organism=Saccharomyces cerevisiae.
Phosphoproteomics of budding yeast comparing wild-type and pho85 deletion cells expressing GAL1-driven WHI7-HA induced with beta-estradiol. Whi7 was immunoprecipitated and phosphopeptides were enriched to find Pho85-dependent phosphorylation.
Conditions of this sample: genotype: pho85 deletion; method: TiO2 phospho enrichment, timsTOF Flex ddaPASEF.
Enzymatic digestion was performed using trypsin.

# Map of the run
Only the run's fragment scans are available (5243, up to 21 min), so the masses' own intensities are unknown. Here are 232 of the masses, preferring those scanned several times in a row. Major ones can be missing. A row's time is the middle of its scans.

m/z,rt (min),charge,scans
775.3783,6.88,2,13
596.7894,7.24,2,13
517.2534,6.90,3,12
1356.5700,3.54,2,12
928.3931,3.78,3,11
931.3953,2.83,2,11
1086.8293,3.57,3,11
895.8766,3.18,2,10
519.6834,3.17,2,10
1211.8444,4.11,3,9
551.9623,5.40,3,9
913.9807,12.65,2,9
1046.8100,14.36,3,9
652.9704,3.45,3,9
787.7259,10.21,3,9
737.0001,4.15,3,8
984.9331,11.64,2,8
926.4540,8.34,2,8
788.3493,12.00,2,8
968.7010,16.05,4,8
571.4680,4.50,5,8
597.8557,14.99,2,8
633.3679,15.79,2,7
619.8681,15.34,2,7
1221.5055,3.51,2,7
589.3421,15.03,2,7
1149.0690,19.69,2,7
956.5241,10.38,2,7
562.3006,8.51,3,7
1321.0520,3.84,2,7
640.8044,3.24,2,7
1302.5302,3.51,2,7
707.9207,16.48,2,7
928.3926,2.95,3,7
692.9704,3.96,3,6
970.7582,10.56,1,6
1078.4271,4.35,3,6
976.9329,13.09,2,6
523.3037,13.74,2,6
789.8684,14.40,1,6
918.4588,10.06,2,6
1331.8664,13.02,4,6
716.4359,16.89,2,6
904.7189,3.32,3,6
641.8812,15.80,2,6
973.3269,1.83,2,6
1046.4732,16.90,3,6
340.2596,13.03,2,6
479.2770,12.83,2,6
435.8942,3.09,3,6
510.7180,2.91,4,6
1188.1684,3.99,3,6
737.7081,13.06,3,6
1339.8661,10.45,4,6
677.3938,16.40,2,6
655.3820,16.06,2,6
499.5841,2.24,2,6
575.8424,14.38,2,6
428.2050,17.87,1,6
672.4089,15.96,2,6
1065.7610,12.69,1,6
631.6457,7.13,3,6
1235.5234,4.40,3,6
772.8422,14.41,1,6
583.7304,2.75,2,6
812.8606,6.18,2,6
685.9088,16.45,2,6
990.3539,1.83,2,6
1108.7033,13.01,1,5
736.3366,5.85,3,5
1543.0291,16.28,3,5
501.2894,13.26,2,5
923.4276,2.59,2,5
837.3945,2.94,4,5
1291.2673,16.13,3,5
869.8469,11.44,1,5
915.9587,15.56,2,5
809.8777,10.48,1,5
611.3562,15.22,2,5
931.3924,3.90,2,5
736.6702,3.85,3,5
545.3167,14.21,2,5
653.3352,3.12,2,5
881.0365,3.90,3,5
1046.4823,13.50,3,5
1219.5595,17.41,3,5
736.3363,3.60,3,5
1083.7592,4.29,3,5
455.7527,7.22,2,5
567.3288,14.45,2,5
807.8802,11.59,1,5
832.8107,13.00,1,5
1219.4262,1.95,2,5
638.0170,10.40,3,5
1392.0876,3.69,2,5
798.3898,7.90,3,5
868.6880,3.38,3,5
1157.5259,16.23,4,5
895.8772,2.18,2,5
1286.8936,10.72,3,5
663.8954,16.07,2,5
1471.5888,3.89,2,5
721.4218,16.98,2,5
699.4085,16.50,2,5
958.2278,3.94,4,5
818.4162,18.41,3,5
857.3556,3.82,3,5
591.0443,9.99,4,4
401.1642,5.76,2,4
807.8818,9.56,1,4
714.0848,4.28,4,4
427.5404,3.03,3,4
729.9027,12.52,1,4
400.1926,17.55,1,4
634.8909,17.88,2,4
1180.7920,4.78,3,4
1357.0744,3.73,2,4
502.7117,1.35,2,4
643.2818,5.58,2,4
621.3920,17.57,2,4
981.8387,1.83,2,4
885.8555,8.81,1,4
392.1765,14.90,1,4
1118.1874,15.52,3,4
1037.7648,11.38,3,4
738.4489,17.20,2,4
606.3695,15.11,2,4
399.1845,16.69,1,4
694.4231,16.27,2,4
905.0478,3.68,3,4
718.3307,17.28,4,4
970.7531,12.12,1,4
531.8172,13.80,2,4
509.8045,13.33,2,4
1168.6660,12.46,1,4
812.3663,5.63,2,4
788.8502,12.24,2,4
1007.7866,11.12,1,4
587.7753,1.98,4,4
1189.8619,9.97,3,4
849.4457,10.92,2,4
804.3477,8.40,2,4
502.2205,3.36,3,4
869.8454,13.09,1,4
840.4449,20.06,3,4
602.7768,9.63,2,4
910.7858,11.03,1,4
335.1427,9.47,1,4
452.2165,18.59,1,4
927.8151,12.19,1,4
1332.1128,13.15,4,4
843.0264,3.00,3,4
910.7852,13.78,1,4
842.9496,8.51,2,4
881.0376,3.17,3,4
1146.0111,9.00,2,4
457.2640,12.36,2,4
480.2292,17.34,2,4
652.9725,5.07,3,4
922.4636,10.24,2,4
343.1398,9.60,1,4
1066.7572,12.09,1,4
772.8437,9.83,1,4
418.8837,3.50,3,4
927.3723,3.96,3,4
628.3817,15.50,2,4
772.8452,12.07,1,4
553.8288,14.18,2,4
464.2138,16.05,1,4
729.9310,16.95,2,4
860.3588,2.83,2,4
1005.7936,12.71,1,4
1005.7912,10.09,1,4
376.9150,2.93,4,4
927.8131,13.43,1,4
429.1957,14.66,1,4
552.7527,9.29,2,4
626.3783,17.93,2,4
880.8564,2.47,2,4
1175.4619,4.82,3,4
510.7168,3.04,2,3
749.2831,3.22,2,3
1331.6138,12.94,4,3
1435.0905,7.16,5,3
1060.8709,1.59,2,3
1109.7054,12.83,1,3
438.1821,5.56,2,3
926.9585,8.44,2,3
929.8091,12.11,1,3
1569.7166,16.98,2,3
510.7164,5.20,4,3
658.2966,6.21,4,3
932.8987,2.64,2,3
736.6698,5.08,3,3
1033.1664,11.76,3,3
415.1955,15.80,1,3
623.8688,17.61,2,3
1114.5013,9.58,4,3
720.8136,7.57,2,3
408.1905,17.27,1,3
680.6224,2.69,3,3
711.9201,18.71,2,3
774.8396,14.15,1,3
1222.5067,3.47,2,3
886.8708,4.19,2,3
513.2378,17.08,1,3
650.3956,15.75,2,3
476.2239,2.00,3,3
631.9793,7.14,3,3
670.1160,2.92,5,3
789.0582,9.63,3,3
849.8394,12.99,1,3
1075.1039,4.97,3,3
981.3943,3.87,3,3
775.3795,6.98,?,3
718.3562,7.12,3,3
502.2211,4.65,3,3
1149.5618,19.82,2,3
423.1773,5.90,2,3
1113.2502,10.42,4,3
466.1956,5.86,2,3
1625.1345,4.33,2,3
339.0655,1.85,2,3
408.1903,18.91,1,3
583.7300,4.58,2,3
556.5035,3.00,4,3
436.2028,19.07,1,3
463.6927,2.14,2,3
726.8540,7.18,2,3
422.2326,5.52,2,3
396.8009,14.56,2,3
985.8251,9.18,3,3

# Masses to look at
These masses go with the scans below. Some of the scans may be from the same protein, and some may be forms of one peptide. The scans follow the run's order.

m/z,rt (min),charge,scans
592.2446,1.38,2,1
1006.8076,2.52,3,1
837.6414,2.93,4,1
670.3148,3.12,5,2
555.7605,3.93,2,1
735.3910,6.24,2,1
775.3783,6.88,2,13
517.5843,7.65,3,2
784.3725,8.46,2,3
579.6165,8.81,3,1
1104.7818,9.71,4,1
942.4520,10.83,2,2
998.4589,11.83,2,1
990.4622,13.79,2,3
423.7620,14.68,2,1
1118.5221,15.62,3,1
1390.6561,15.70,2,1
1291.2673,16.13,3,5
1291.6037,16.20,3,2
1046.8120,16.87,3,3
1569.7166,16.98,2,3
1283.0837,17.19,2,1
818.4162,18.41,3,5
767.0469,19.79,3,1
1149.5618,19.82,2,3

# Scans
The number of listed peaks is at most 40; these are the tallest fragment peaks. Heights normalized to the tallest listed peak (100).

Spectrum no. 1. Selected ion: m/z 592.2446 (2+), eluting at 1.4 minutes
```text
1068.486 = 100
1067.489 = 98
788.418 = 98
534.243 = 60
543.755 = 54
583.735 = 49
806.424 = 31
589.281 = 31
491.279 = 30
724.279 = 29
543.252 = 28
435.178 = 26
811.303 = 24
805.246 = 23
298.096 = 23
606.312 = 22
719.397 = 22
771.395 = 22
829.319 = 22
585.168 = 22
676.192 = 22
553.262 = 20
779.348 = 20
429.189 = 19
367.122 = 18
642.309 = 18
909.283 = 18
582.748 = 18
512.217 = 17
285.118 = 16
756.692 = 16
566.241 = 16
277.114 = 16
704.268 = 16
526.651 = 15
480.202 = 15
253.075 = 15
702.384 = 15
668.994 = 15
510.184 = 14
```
Interpretation: C(cam)HS(ph)LDESKK
Confidence in the match: probable, 95%
Protein: Protein SRL3 (SRL3, P36167)
Annotation: [(298.096, "b2"), (367.122, "b3-H3PO4"), (480.202, "b4-H3PO4"), (491.279, "y4"), (510.184, "b8-H2O++"), (543.252, "prec-H3PO4++"), (583.735, "prec-NH3++"), (589.281, "y5-NH3"), (606.312, "y5"), (719.397, "y6"), (724.279, "b6-H3PO4"), (788.418, "y7-H3PO4"), (811.303, "b7-H3PO4"), (909.283, "b7")]

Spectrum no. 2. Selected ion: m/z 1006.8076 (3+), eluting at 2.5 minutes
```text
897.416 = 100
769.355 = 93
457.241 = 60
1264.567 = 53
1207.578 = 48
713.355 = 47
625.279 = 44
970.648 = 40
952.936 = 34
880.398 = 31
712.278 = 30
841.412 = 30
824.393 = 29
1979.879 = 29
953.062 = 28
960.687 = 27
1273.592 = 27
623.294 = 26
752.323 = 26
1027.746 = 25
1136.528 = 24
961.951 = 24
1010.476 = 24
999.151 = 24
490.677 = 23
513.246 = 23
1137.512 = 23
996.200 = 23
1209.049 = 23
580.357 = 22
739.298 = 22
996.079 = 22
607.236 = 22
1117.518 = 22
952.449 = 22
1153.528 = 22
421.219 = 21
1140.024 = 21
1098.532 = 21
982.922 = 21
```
Interpretation: AATAAAQQQQQQQQQQQQQQQQHQTQ
Confidence in the match: probable, 90%
Protein: Cyclin-dependent kinases regulatory subunit (CKS1, P20486)
Annotation: [(457.241, "b6"), (513.246, "y4"), (623.294, "y5-H2O"), (713.355, "b8"), (752.323, "y6-NH3"), (769.355, "y6"), (824.393, "b9-NH3"), (841.412, "b9"), (880.398, "y7-NH3"), (897.416, "y7"), (952.449, "b10-NH3"), (952.936, "y15-NH3++"), (1153.528, "y9"), (1207.578, "b12-H2O"), (1209.049, "y19-NH3++"), (1264.567, "y10-NH3")]

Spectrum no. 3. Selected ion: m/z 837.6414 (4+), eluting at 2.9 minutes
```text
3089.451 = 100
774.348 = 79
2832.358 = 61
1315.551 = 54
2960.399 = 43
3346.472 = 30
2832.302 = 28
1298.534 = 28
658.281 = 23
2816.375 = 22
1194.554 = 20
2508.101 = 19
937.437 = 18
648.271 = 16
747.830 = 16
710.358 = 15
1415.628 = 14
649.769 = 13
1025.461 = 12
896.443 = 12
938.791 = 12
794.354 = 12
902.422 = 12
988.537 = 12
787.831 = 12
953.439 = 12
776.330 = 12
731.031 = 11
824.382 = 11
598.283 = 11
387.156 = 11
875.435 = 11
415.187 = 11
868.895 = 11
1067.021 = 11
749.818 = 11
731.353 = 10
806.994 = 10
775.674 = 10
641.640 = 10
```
Interpretation: none found

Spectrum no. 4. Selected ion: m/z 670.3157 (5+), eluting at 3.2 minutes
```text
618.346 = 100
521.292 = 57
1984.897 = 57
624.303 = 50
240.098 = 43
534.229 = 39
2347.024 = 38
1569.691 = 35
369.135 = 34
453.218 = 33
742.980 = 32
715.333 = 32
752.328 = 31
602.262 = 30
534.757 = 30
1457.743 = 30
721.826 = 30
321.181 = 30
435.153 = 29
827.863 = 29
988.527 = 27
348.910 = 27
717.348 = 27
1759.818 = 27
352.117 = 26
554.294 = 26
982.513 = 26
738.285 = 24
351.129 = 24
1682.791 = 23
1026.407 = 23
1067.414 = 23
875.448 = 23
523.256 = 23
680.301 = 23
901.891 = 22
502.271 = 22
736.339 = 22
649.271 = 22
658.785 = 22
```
Interpretation: EQEEQQQQEGHNNKEEHKQIEQPSLSSK isolated at M+1
Confidence in the match: outside chance, 30%
Runners-up: EQEEQQQQEGHNN(deam)KEEHKQIEQPSLSSK (outside chance, 10%); EQEEQQQQEGHN(deam)NKEEHKQIEQPSLSSK (outside chance, 10%)
The extra dalton could be deamidation or an isotope peak.
Protein: RNA polymerase II degradation factor 1 (DEF1, P35732), if the peptide is right
Annotation, taking the likeliest candidate: [(240.098, "b2-H2O"), (321.181, "y3"), (369.135, "b3-H2O"), (521.292, "y5"), (618.346, "y6"), (875.448, "y8"), (988.527, "y9")]

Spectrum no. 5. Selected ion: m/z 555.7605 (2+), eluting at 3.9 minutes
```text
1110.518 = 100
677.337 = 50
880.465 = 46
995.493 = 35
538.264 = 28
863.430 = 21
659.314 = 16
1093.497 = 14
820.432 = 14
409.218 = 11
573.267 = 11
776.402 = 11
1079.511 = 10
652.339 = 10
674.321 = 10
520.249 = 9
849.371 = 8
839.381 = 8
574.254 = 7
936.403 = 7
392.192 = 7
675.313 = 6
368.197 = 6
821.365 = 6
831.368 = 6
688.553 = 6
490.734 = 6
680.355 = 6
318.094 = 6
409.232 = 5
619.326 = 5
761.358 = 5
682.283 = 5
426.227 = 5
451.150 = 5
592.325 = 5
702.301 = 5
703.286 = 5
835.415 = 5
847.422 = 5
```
Interpretation: DDSVREFSR
Confidence in the match: secure, 99%
Protein: Protein SRL3 (SRL3, P36167)
Annotation: [(318.094, "b3"), (392.192, "y3-NH3"), (409.218, "y3"), (520.249, "y4-H2O"), (538.264, "y4"), (573.267, "b5"), (677.337, "y5-NH3"), (702.301, "b6"), (776.402, "y6-NH3"), (831.368, "b7-H2O"), (849.371, "b7"), (863.430, "y7-NH3"), (880.465, "y7"), (936.403, "b8"), (995.493, "y8"), (1110.518, "prec")]

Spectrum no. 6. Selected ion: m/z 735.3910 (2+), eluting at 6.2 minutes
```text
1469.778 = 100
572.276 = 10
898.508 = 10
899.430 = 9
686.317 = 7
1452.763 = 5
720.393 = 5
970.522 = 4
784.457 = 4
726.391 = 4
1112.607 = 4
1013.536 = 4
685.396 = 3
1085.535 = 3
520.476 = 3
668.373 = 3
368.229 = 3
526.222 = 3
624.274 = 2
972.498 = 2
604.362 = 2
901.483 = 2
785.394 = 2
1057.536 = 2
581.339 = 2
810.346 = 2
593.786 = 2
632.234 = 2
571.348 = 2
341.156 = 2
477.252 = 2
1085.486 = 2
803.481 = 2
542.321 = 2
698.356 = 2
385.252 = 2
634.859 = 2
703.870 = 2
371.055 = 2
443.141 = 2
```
Interpretation: SNRVDNVNVSPLR
Confidence in the match: secure, 99%
Protein: Protein SRL3 (SRL3, P36167)
Annotation: [(341.156, "b3-NH3"), (368.229, "y3-NH3"), (385.252, "y3"), (571.348, "y5"), (572.276, "b5"), (634.859, "y11++"), (668.373, "y6-NH3"), (685.396, "y6"), (686.317, "b6"), (726.391, "prec-H2O++"), (784.457, "y7"), (785.394, "b7"), (898.508, "y8"), (899.430, "b8"), (1013.536, "y9"), (1057.536, "a10"), (1085.535, "b10"), (1112.607, "y10"), (1469.778, "prec")]

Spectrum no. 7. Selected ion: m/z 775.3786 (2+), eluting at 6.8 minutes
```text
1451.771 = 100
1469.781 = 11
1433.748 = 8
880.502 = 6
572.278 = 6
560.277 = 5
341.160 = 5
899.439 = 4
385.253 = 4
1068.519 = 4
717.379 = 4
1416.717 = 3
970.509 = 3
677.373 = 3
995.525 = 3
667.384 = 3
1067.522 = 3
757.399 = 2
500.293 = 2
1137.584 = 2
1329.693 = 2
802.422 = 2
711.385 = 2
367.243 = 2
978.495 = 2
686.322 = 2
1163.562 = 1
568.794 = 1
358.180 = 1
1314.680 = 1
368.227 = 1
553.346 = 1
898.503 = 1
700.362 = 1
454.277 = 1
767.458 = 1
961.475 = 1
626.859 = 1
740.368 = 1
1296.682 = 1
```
Compared with scan 6, the neutral mass is about 79.98 Da heavier. Recurring here: that scan's b5, b6, b8 and y3. Moved by the same mass: scan 6's y8 to 978.495.
Interpretation: SNRVDNVNVS(ph)PLR
Confidence in the match: secure, 99%
Protein: Protein SRL3 (SRL3, P36167)
Annotation: [(341.160, "b3-NH3"), (358.180, "b3"), (367.243, "y3-H2O"), (368.227, "y3-NH3"), (385.253, "y3"), (454.277, "y4-H3PO4"), (553.346, "y5-H3PO4"), (572.278, "b5"), (667.384, "y6-H3PO4"), (686.322, "b6"), (880.502, "y8-H3PO4"), (899.439, "b8"), (978.495, "y8"), (995.525, "y9-H3PO4"), (1067.522, "b10-H3PO4")]

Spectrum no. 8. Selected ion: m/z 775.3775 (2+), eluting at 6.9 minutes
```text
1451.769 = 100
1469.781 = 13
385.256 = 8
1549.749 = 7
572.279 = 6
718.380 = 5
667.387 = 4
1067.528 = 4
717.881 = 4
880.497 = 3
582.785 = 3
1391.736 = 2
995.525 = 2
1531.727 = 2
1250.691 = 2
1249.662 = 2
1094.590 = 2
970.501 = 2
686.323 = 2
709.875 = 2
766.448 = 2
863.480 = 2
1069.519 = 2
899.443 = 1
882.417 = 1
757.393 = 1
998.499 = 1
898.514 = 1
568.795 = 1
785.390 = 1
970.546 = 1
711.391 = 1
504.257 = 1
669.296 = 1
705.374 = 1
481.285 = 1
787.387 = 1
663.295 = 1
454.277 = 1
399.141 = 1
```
The same precursor as scan 7 and at about the same time. Shared peaks include that scan's b5, b6, b8 and y3.
Interpretation: SNRVDNVNVS(ph)PLR
Confidence in the match: secure, 99%
Protein: Protein SRL3 (SRL3, P36167)
Annotation: [(385.256, "y3"), (454.277, "y4-H3PO4"), (572.279, "b5"), (582.785, "b11-H3PO4++"), (667.387, "y6-H3PO4"), (669.296, "b6-NH3"), (686.323, "b6"), (757.393, "a7"), (785.390, "b7"), (880.497, "y8-H3PO4"), (899.443, "b8"), (970.501, "a9"), (995.525, "y9-H3PO4"), (998.499, "b9"), (1067.528, "b10-H3PO4"), (1094.590, "y10-H3PO4"), (1250.691, "y11-H3PO4"), (1549.749, "prec")]

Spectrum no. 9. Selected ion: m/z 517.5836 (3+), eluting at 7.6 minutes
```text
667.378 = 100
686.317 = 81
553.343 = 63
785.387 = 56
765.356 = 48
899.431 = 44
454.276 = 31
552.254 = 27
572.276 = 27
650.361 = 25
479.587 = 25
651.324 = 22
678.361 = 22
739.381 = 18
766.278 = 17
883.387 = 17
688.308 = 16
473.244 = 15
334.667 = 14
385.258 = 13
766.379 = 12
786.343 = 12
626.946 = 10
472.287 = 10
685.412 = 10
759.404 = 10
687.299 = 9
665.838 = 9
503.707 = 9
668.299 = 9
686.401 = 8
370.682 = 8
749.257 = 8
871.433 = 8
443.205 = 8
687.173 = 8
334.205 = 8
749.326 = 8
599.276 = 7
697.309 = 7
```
Interpretation: SNRVDNVNVS(ph)PLR isolated at M+1
Confidence in the match: secure, 99%
Protein: Protein SRL3 (SRL3, P36167)
Annotation: [(385.258, "y3"), (454.276, "y4-H3PO4"), (552.254, "y4"), (553.343, "y5-H3PO4"), (572.276, "b5"), (651.324, "y5"), (665.838, "y11-H2O++"), (667.378, "y6-H3PO4"), (668.299, "b6-H2O"), (686.317, "b6"), (765.356, "y6"), (785.387, "b7"), (871.433, "a8"), (899.431, "b8")]

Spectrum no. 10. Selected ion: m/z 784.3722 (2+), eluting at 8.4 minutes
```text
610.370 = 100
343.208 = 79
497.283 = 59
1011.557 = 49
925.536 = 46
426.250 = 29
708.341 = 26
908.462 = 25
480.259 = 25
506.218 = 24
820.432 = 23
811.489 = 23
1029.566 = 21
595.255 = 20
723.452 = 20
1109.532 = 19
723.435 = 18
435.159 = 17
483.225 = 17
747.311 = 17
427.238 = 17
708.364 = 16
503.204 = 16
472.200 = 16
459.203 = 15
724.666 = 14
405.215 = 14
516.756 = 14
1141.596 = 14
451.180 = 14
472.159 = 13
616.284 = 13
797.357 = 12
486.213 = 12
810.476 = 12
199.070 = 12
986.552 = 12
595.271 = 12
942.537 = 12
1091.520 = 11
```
Interpretation: LDTESNSLLAT(ph)PAR
Confidence in the match: secure, 99%
Protein: Protein SRL3 (SRL3, P36167)
Annotation: [(343.208, "y3"), (426.250, "y4-H3PO4"), (459.203, "b4"), (497.283, "y5-H3PO4"), (595.255, "y5"), (610.370, "y6-H3PO4"), (708.341, "y6"), (723.452, "y7-H3PO4"), (747.311, "b7"), (810.476, "y8-H3PO4"), (908.462, "y8"), (1011.557, "y10-H3PO4"), (1091.520, "y10-H2O"), (1109.532, "y10")]

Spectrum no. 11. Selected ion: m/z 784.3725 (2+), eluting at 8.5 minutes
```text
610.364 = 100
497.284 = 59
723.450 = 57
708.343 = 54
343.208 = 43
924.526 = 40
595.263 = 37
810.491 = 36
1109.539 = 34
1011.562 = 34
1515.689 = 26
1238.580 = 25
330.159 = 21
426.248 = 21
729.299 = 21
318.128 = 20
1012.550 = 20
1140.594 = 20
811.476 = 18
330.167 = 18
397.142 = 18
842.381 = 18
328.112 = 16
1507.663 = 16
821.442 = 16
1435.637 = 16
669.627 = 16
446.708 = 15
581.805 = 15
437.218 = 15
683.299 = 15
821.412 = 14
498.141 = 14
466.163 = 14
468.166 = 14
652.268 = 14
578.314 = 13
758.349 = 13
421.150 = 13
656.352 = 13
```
Same precursor as scan 10 and at about the same time. The peaks in common include that scan's y3, y5, y6 and y10.
Interpretation: LDTESNSLLAT(ph)PAR
Confidence in the match: secure, 99%
Protein: Protein SRL3 (SRL3, P36167)
Annotation: [(318.128, "int(TES)"), (330.167, "b3"), (343.208, "y3"), (421.150, "int(AT(ph)PA)"), (426.248, "y4-H3PO4"), (497.284, "y5-H3PO4"), (595.263, "y5"), (610.364, "y6-H3PO4"), (708.343, "y6"), (723.450, "y7-H3PO4"), (729.299, "b7-H2O"), (810.491, "y8-H3PO4"), (821.442, "y7"), (842.381, "b8-H2O"), (924.526, "y9-H3PO4"), (1011.562, "y10-H3PO4"), (1109.539, "y10"), (1140.594, "y11-H3PO4"), (1238.580, "y11")]

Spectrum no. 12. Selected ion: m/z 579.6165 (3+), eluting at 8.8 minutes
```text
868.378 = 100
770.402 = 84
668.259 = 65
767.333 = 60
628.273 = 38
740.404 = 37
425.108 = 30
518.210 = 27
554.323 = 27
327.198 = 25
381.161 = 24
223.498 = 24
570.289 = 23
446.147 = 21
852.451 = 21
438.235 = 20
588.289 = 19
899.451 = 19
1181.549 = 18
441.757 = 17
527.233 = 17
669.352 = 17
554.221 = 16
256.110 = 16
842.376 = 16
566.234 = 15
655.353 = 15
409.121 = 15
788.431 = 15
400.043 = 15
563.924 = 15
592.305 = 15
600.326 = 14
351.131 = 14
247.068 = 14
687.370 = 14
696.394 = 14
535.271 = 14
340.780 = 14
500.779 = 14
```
Interpretation: LKTPNWETVNET(ph)PK
Confidence in the match: secure, 99%
Protein: Protein SRL3 (SRL3, P36167)
Annotation: [(327.198, "y3-H3PO4"), (425.108, "int(NET(ph))"), (554.221, "y4"), (554.323, "b5"), (570.289, "y5-H3PO4"), (592.305, "b10++"), (628.273, "int(PNWET)"), (668.259, "y5"), (669.352, "y6-H3PO4"), (740.404, "b6"), (767.333, "y6"), (770.402, "y7-H3PO4"), (868.378, "y7"), (899.451, "y8-H3PO4")]

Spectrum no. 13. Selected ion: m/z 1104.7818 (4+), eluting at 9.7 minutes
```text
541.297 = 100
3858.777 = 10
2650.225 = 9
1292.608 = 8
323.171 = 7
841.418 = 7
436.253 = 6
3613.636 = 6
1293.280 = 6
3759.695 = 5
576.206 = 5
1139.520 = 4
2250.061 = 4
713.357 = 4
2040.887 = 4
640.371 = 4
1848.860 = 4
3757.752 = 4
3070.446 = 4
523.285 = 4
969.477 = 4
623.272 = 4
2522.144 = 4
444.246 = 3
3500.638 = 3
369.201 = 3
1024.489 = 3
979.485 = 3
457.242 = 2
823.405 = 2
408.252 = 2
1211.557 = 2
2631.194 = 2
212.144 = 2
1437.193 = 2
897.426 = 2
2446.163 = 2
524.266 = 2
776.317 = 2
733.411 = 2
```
Interpretation: AATAAAQQQQQQQQQQQQQQQQHQTQSISNDMQVPPQIS isolated at M+1
Confidence in the match: uncertain, 40%
Protein: Cyclin-dependent kinases regulatory subunit (CKS1, P20486), if the peptide is right
Annotation: [(323.171, "int(PPQ)"), (436.253, "int(PPQI)"), (444.246, "y4"), (457.242, "b6"), (523.285, "y5-H2O"), (524.266, "y5-NH3"), (541.297, "y5"), (640.371, "y6"), (713.357, "b8"), (823.405, "b9-H2O"), (841.418, "b9"), (969.477, "b10"), (1848.860, "b17-NH3"), (2250.061, "b20"), (3757.752, "b33-H2O")]

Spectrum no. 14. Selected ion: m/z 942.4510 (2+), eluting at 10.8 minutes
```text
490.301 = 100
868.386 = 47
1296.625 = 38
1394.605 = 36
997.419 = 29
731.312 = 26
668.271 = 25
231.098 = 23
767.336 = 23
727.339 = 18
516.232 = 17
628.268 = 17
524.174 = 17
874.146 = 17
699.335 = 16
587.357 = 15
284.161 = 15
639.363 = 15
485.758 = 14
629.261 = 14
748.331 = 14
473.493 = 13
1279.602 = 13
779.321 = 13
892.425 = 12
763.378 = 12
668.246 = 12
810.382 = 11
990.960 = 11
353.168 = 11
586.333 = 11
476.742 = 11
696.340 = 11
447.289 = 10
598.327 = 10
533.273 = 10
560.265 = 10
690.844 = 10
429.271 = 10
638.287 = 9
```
Compared with scan 12, this peptide measures about 147.06 Da heavier. Recurring here: that scan's y5, y6 and y7.
Interpretation: FLKTPNWETVNET(ph)PK
Confidence in the match: probable, 90%
Protein: Protein SRL3 (SRL3, P36167)
Annotation: [(231.098, "int(ET)"), (490.301, "b4"), (524.174, "int(VNET(ph))"), (587.357, "b5"), (668.271, "y5"), (699.335, "y12-H3PO4++"), (727.339, "int(PNWETV)"), (748.331, "y12++"), (767.336, "y6"), (868.386, "y7"), (997.419, "y8"), (1296.625, "y11-H3PO4"), (1394.605, "y11")]

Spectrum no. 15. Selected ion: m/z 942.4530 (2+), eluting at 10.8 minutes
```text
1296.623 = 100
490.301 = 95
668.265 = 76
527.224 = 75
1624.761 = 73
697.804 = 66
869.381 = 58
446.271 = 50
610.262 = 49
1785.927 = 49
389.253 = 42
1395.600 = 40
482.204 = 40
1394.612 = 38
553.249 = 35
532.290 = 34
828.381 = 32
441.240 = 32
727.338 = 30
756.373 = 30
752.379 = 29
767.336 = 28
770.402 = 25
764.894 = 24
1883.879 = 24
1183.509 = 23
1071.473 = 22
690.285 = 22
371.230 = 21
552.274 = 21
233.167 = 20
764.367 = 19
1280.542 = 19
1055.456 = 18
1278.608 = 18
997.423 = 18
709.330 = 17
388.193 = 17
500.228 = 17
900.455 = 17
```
The same precursor as scan 14 and at about the same time. Recurring here: that scan's b4, y5, y6, y8 and y11.
Interpretation: FLKTPNWETVNET(ph)PK
Confidence in the match: probable, 90%
Protein: Protein SRL3 (SRL3, P36167)
Annotation: [(233.167, "a2"), (389.253, "b3"), (490.301, "b4"), (527.224, "int(PNWE)"), (668.265, "y5"), (697.804, "y11++"), (727.338, "int(PNWETV)"), (767.336, "y6"), (770.402, "y7-H3PO4"), (869.381, "b14++"), (997.423, "y8"), (1183.509, "y9"), (1280.542, "y10-NH3"), (1296.623, "y11-H3PO4"), (1394.612, "y11")]

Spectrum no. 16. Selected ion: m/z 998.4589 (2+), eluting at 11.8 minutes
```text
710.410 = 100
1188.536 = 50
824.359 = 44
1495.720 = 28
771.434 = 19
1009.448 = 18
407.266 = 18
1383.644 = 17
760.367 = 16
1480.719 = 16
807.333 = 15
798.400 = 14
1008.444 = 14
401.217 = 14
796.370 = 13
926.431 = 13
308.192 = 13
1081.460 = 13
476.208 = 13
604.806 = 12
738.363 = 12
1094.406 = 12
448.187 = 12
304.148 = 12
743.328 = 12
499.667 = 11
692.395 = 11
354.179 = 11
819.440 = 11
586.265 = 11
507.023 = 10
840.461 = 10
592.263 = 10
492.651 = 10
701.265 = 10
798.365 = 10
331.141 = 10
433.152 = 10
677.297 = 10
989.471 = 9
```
Interpretation: SKNAEM(ox)FPSPT(ph)PPLVSPT
Confidence in the match: favoured, 75%
Runners-up: SKNAEM(ox)FPS(ph)PTPPLVSPT (outside chance, 15%)
Localization is not certain.
Protein: Protein SRL3 (SRL3, P36167)
Annotation, taking the likeliest candidate: [(304.148, "y3"), (401.217, "b4"), (407.266, "int(PPLV)"), (586.265, "int(PT(ph)PPL)"), (677.297, "b6"), (692.395, "y7-H2O"), (710.410, "y7"), (760.367, "b7-CH4SO"), (796.370, "a7"), (807.333, "b7-NH3"), (824.359, "b7"), (989.471, "prec-H2O++"), (1008.444, "b9"), (1188.536, "b11-H3PO4"), (1495.720, "b14-H3PO4")]

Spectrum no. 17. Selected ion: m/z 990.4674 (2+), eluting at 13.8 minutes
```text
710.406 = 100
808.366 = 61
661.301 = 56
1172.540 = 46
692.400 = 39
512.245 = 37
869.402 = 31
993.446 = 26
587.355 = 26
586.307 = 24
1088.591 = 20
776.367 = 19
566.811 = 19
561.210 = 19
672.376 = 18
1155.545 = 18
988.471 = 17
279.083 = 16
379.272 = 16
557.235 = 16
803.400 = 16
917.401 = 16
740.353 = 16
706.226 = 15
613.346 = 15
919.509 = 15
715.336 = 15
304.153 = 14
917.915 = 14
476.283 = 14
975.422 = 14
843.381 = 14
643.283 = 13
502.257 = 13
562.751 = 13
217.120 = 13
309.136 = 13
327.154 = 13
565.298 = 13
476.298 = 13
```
Interpretation: SKNAEMFPSPT(ph)PPLVSPT
Confidence in the match: favoured, 65%
Runners-up: SKNAEMFPS(ph)PTPPLVSPT (outside chance, 20%)
Localization is not certain.
Protein: Protein SRL3 (SRL3, P36167), if the peptide is right
Annotation, taking the likeliest candidate: [(217.120, "y2"), (304.153, "y3"), (512.245, "b5-H2O"), (613.346, "y6"), (643.283, "b6-H2O"), (661.301, "b6"), (692.400, "y7-H2O"), (710.406, "y7"), (808.366, "b7"), (975.422, "b9-NH3"), (988.471, "y9"), (1172.540, "y11")]

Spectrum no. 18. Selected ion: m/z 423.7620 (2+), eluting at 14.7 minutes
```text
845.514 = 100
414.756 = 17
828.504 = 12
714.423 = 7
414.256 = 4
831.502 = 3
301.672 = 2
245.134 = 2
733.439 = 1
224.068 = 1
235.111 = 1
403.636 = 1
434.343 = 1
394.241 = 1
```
Interpretation: LIIQFGR
Confidence in the match: uncertain, 50%
Protein: UDP-N-acetylglucosamine transferase subunit ALG13 (ALG13, P53178), if the peptide is right
Annotation: [(414.756, "prec-H2O++"), (733.439, "y6")]

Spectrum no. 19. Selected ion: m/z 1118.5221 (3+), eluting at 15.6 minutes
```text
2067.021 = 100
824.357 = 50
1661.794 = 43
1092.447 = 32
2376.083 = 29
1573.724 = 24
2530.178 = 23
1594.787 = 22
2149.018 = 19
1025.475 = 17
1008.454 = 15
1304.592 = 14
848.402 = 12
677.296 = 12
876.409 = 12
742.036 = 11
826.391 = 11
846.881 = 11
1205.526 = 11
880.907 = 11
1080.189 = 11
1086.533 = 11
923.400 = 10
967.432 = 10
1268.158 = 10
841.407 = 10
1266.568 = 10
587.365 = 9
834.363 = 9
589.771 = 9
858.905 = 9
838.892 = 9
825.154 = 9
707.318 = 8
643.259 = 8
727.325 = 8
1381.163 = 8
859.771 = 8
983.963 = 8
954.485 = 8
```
Interpretation: SKNAEM(ox)FPSPT(ph)PPLVSPTAVIEEENDDSVR isolated at M+1
Confidence in the match: favoured, 75%
Runners-up: SKNAEM(ox)FPSPTPPLVS(ph)PTAVIEEENDDSVR isolated at M+1 (outside chance, 10%); SKNAEM(ox)FPS(ph)PTPPLVSPTAVIEEENDDSVR isolated at M+1 (outside chance, 5%)
Localization is not certain.
Protein: Protein SRL3 (SRL3, P36167)
Annotation, taking the likeliest candidate: [(677.296, "b6"), (824.357, "b7"), (834.363, "y7"), (841.407, "b16-H3PO4++"), (846.881, "b15++"), (1008.454, "b9"), (1092.447, "y9"), (1205.526, "y10"), (1304.592, "y11"), (1573.724, "y14"), (1594.787, "b15-H3PO4"), (2067.021, "y19")]

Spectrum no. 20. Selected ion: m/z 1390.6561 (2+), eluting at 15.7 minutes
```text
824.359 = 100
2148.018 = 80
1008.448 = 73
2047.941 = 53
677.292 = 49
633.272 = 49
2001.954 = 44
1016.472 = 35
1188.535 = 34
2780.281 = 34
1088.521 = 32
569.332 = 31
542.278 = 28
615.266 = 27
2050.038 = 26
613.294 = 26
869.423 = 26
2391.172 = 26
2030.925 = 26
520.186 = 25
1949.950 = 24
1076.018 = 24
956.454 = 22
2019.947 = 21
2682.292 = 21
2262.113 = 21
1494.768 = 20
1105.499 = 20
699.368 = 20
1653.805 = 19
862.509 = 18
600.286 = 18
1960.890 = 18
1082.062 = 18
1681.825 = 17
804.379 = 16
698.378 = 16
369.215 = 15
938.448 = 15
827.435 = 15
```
Interpretation: SKNAEM(ox)FPSPT(ph)PPLVSPTAVIEEEN
Confidence in the match: probable, 90%
Protein: Protein SRL3 (SRL3, P36167)
Annotation: [(369.215, "int(PTAV)"), (520.186, "y4"), (613.294, "b6-CH4SO"), (615.266, "y5-H2O"), (633.272, "y5"), (677.292, "b6"), (824.359, "b7"), (1008.448, "b9"), (1016.472, "b19-NH3++"), (1082.062, "b21-H3PO4++"), (1088.521, "y10"), (1105.499, "b10"), (1188.535, "b11-H3PO4"), (1494.768, "y14"), (1681.825, "b16-H3PO4"), (1960.890, "b18-NH3"), (2030.925, "b19-H2O"), (2050.038, "b20-H3PO4"), (2148.018, "b20"), (2780.281, "prec")]

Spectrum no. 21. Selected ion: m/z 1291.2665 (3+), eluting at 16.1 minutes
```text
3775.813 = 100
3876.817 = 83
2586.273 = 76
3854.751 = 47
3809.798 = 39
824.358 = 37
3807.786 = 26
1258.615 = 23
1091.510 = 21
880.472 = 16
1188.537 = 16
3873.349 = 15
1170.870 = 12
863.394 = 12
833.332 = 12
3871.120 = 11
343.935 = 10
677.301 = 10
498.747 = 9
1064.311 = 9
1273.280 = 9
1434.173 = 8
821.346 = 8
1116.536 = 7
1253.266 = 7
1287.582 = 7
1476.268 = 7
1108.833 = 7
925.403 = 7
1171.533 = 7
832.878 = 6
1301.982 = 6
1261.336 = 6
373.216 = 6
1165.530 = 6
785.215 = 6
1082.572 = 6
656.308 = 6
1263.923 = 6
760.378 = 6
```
Interpretation: SKNAEM(ox)FPSPT(ph)PPLVSPTAVIEEENDDSVREFSR
Confidence in the match: outside chance, 25%
Runners-up: SKNAEM(ox)FPS(ph)PTPPLVSPTAVIEEENDDSVREFSR (outside chance, 25%)
Localization is not certain.
Protein: Protein SRL3 (SRL3, P36167), if the peptide is right
Annotation, taking the likeliest candidate: [(677.301, "b6"), (824.358, "b7"), (880.472, "y7"), (1188.537, "b11-H3PO4"), (1258.615, "prec-H3PO4+++"), (2586.273, "y23")]

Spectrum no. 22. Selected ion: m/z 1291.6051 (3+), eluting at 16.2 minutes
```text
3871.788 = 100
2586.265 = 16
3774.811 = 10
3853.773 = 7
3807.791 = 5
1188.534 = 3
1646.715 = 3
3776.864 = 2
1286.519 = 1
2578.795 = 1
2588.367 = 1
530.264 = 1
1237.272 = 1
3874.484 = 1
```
Interpretation: SKNAEM(ox)FPSPT(ph)PPLVSPTAVIEEENDDSVREFSR isolated at M+1
Confidence in the match: outside chance, 35%
Runners-up: SKNAEM(ox)FPS(ph)PTPPLVSPTAVIEEENDDSVREFSR isolated at M+1 (outside chance, 20%)
Localization is not certain.
Protein: Protein SRL3 (SRL3, P36167), if the peptide is right
Annotation, taking the likeliest candidate: [(530.264, "b5"), (1188.534, "b11-H3PO4"), (1286.519, "b11"), (2586.265, "y23"), (3871.788, "prec")]

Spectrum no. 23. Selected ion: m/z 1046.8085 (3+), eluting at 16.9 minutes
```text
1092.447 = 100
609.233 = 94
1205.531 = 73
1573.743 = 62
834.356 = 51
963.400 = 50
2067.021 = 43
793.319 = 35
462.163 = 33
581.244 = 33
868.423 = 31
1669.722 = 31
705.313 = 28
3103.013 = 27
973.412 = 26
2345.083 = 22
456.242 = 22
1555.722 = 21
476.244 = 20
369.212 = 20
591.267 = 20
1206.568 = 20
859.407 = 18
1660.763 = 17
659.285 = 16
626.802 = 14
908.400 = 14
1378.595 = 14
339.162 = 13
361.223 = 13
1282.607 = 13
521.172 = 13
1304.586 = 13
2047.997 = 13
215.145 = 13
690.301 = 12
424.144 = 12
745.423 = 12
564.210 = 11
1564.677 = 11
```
Interpretation: NAEM(ox)FPSPT(ph)PPLVSPTAVIEEENDDSVR isolated at M+1
Confidence in the match: probable, 90%
Runners-up: NAEM(ox)FPS(ph)PTPPLVSPTAVIEEENDDSVR isolated at M+1 (outside chance, 5%)
Localization is not certain.
Protein: Protein SRL3 (SRL3, P36167)
Annotation, taking the likeliest candidate: [(361.223, "y3"), (369.212, "int(PTAV)"), (462.163, "b4"), (476.244, "y4"), (591.267, "y5"), (609.233, "b5"), (705.313, "y6"), (793.319, "b7"), (834.356, "y7"), (963.400, "y8"), (973.412, "b9-H3PO4"), (1092.447, "y9"), (1205.531, "y10"), (1304.586, "y11"), (1378.595, "b12"), (1555.722, "y14-H2O"), (1564.677, "b14"), (1573.743, "y14"), (1660.763, "y15"), (2067.021, "y19"), (2345.083, "y21")]

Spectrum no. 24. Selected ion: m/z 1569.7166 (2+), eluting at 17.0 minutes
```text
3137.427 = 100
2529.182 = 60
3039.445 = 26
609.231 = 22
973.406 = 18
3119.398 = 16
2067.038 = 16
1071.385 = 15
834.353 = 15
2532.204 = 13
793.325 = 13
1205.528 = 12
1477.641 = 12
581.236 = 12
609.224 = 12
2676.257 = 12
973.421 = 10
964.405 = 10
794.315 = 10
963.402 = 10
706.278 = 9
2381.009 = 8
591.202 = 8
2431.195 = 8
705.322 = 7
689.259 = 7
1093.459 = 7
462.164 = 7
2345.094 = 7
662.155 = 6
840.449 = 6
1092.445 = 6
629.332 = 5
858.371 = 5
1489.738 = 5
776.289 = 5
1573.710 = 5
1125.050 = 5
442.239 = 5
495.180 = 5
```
Interpretation: NAEM(ox)FPSPT(ph)PPLVSPTAVIEEENDDSVR isolated at M+1
Confidence in the match: probable, 90%
Protein: Protein SRL3 (SRL3, P36167)
Annotation: [(462.164, "b4"), (581.236, "a5"), (609.231, "b5"), (689.259, "b6-NH3"), (705.322, "y6"), (706.278, "b6"), (776.289, "b7-NH3"), (793.325, "b7"), (834.353, "y7"), (963.402, "y8"), (964.405, "y8 13C"), (973.406, "b9-H3PO4"), (1071.385, "b9"), (1092.445, "y9"), (1205.528, "y10"), (1477.641, "b13"), (1573.710, "y14"), (2067.038, "y19"), (2345.094, "y21"), (2431.195, "y23-H3PO4"), (2529.182, "y23"), (2676.257, "y24")]

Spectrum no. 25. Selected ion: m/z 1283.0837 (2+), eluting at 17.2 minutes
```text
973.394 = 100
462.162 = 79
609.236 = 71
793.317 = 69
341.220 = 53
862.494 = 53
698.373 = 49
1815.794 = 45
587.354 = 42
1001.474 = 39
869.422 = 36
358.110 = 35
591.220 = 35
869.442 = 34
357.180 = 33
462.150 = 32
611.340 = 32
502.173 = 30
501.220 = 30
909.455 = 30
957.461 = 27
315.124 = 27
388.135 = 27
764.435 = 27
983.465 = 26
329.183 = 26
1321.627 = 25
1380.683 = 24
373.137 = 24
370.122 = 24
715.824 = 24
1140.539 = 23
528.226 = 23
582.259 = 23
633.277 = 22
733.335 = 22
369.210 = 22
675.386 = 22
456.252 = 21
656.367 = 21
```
Interpretation: NAEM(ox)FPSPT(ph)PPLVSPTAVIEEEN
Confidence in the match: favoured, 75%
Runners-up: NAEM(ox)FPSPTPPLVS(ph)PTAVIEEEN (outside chance, 15%)
Localization is not certain.
Protein: Protein SRL3 (SRL3, P36167)
Annotation, taking the likeliest candidate: [(315.124, "b3"), (369.210, "int(PTAV)"), (370.122, "int(EEE-H2O)"), (373.137, "y3-H2O"), (388.135, "int(EEE)"), (462.162, "b4"), (501.220, "int(IEEE)"), (502.173, "y4-H2O"), (591.220, "b5-H2O"), (609.236, "b5"), (611.340, "int(PTAVIE)"), (633.277, "y5"), (793.317, "b7"), (973.394, "b9-H3PO4"), (983.465, "y9-H2O"), (1001.474, "y9"), (1380.683, "y13-NH3"), (1815.794, "b17-H2O")]

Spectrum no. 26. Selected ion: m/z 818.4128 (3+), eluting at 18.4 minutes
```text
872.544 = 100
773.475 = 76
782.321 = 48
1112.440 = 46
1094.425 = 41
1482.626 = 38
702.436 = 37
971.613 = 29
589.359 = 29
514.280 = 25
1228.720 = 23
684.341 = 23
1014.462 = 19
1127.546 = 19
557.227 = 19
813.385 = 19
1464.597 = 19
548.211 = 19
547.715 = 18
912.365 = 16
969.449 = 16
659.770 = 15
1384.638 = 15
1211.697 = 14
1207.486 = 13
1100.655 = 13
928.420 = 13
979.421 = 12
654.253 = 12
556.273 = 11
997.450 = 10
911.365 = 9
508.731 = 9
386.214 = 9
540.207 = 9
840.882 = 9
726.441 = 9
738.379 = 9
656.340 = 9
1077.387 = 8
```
Interpretation: RTQS(ph)TQENSLQEVVAIDTLLK
Confidence in the match: favoured, 65%
Runners-up: RTQST(ph)QENSLQEVVAIDTLLK (outside chance, 25%); RT(ph)QSTQENSLQEVVAIDTLLK (outside chance, 5%)
Localization is not certain.
Protein: Protein SRL3 (SRL3, P36167)
Annotation, taking the likeliest candidate: [(386.214, "b3"), (547.715, "b9-H2O++"), (548.211, "b9-NH3++"), (556.273, "b5-H3PO4"), (589.359, "y5"), (654.253, "b5"), (684.341, "b6-H3PO4"), (702.436, "y6"), (773.475, "y7"), (782.321, "b6"), (813.385, "b7-H3PO4"), (840.882, "b14++"), (872.544, "y8"), (911.365, "b7"), (971.613, "y9"), (1014.462, "b9-H3PO4"), (1094.425, "b9-H2O"), (1100.655, "y10"), (1112.440, "b9"), (1127.546, "b10-H3PO4"), (1211.697, "y11-NH3"), (1228.720, "y11"), (1384.638, "b12-H3PO4"), (1464.597, "b12-H2O"), (1482.626, "b12")]

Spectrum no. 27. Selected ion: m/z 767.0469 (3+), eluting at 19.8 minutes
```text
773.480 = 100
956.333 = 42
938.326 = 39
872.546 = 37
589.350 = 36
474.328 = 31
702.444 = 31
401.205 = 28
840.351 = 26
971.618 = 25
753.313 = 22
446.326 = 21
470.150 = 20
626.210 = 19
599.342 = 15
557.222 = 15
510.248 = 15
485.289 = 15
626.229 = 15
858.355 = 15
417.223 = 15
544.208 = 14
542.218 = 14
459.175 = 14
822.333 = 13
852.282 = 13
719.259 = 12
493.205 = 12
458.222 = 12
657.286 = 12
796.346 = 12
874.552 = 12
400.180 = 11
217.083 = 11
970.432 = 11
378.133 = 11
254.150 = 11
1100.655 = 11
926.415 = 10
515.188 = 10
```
Interpretation: T(ph)QSTQENSLQEVVAIDTLLK isolated at M+2
Confidence in the match: favoured, 65%
Runners-up: TQST(ph)QENSLQEVVAIDTLLK isolated at M+2 (outside chance, 20%); TQS(ph)TQENSLQEVVAIDTLLK isolated at M+2 (outside chance, 10%)
Localization is not certain.
Protein: Protein SRL3 (SRL3, P36167)
Annotation, taking the likeliest candidate: [(217.083, "int(DT)"), (400.180, "b4-H3PO4"), (401.205, "int(AIDT)"), (458.222, "int(SLQE)"), (474.328, "y4"), (589.350, "y5"), (626.210, "b5"), (657.286, "b6-H3PO4"), (702.444, "y6"), (773.480, "y7"), (852.282, "b7-NH3"), (858.355, "b8-H3PO4"), (872.546, "y8"), (938.326, "b8-H2O"), (956.333, "b8"), (971.618, "y9"), (1100.655, "y10")]

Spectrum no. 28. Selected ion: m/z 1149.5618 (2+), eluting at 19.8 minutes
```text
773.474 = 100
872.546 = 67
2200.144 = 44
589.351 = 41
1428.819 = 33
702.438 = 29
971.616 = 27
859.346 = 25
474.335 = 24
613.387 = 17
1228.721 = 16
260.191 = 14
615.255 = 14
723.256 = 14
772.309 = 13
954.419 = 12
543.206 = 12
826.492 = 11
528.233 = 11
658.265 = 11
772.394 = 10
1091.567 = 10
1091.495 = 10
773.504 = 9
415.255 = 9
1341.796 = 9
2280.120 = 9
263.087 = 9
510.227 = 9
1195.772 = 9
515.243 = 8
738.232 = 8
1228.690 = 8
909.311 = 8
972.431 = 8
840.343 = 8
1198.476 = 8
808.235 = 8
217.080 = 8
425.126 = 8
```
Interpretation: T(ph)Q(deam)STQENSLQEVVAIDTLLK
Confidence in the match: outside chance, 35%
Runners-up: T(ph)QSTQ(deam)ENSLQEVVAIDTLLK (outside chance, 30%); T(ph)QSTQEN(deam)SLQEVVAIDTLLK (outside chance, 20%)
Protein: Protein SRL3 (SRL3, P36167)
Annotation, taking the likeliest candidate: [(217.080, "int(Q(deam)S)"), (474.335, "y4"), (589.351, "y5"), (658.265, "b6-H3PO4"), (702.438, "y6"), (738.232, "b6-H2O"), (772.309, "b7-H3PO4"), (773.474, "y7"), (859.346, "b8-H3PO4"), (872.546, "y8"), (971.616, "y9"), (972.431, "b9-H3PO4"), (1198.476, "b10"), (1228.721, "y11"), (1341.796, "y12"), (1428.819, "y13")]

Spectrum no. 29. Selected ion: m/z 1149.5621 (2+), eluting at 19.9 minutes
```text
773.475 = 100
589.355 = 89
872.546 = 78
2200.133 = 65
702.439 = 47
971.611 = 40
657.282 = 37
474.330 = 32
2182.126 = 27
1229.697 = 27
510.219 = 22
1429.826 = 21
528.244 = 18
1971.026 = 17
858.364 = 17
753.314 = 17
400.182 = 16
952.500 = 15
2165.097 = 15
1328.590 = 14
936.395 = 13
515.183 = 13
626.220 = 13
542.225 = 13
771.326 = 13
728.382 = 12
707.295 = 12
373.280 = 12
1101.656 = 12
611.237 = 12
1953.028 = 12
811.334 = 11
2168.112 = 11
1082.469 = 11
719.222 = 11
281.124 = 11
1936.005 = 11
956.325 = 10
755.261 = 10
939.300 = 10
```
Interpretation: TQS(ph)TQENSLQ(deam)EVVAIDTLLK
Confidence in the match: probable, 90%
Protein: Protein SRL3 (SRL3, P36167)
Annotation: [(373.280, "y3"), (400.182, "b4-H3PO4"), (474.330, "y4"), (528.244, "b5-H3PO4"), (589.355, "y5"), (626.220, "b5"), (657.282, "b6-H3PO4"), (702.439, "y6"), (755.261, "b6"), (771.326, "b7-H3PO4"), (773.475, "y7"), (858.364, "b8-H3PO4"), (872.546, "y8"), (939.300, "b8-NH3"), (956.325, "b8"), (971.611, "y9"), (1229.697, "y11"), (1328.590, "b12-H3PO4"), (1429.826, "y13"), (1971.026, "y18-H3PO4")]

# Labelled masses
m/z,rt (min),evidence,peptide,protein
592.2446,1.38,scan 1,C(cam)HS(ph)LDESKK,SRL3
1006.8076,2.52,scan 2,AATAAAQQQQQQQQQQQQQQQQHQTQ,CKS1
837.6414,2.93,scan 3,unlabelled,-
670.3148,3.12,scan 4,EQEEQQQQEGHNNKEEHKQIEQPSLSSK isolated at M+1 (only a guess),"DEF1, if the peptide is right"
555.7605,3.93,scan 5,DDSVREFSR,SRL3
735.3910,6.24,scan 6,SNRVDNVNVSPLR,SRL3
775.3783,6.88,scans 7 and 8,SNRVDNVNVS(ph)PLR,SRL3
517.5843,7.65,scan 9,SNRVDNVNVS(ph)PLR isolated at M+1,SRL3
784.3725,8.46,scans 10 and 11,LDTESNSLLAT(ph)PAR,SRL3
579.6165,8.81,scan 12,LKTPNWETVNET(ph)PK,SRL3
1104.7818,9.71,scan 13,AATAAAQQQQQQQQQQQQQQQQHQTQSISNDMQVPPQIS isolated at M+1 (only a guess),"CKS1, if the peptide is right"
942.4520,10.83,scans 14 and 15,FLKTPNWETVNET(ph)PK,SRL3
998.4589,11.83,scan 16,SKNAEM(ox)FPSPT(ph)PPLVSPT (site uncertain),SRL3
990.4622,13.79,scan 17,SKNAEMFPSPT(ph)PPLVSPT (uncertain),"SRL3, if the peptide is right"
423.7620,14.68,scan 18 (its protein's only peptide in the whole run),LIIQFGR (uncertain),"ALG13, if the peptide is right (rests on one peptide)"
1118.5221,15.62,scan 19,SKNAEM(ox)FPSPT(ph)PPLVSPTAVIEEENDDSVR isolated at M+1 (site uncertain),SRL3
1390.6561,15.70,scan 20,SKNAEM(ox)FPSPT(ph)PPLVSPTAVIEEEN,SRL3
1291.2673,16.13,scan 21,SKNAEM(ox)FPSPT(ph)PPLVSPTAVIEEENDDSVREFSR (only a guess),"SRL3, if the peptide is right"
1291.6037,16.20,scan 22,SKNAEM(ox)FPSPT(ph)PPLVSPTAVIEEENDDSVREFSR isolated at M+1 (only a guess),"SRL3, if the peptide is right"
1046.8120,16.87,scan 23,NAEM(ox)FPSPT(ph)PPLVSPTAVIEEENDDSVR isolated at M+1 (site uncertain),SRL3
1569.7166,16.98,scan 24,NAEM(ox)FPSPT(ph)PPLVSPTAVIEEENDDSVR isolated at M+1,SRL3
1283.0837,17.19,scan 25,NAEM(ox)FPSPT(ph)PPLVSPTAVIEEEN (site uncertain),SRL3
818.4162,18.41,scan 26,RTQS(ph)TQENSLQEVVAIDTLLK (site uncertain),SRL3
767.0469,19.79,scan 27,T(ph)QSTQENSLQEVVAIDTLLK isolated at M+2 (site uncertain),SRL3
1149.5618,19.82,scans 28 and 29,TQS(ph)TQENSLQ(deam)EVVAIDTLLK,SRL3

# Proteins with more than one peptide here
- Scans 1, 5, 6, 7, 8, 9, 10, 11, 12, 14, 15, 16, 19, 20, 23, 24, 25, 26, 27, 28 and 29: 13 peptides of Protein SRL3 (SRL3, P36167). These scans cover residues 2-16, 30-43, 90-123, 170-178, 203-215 and 221-241 of its 246 residues. Scans 17, 21 and 22 may belong here too.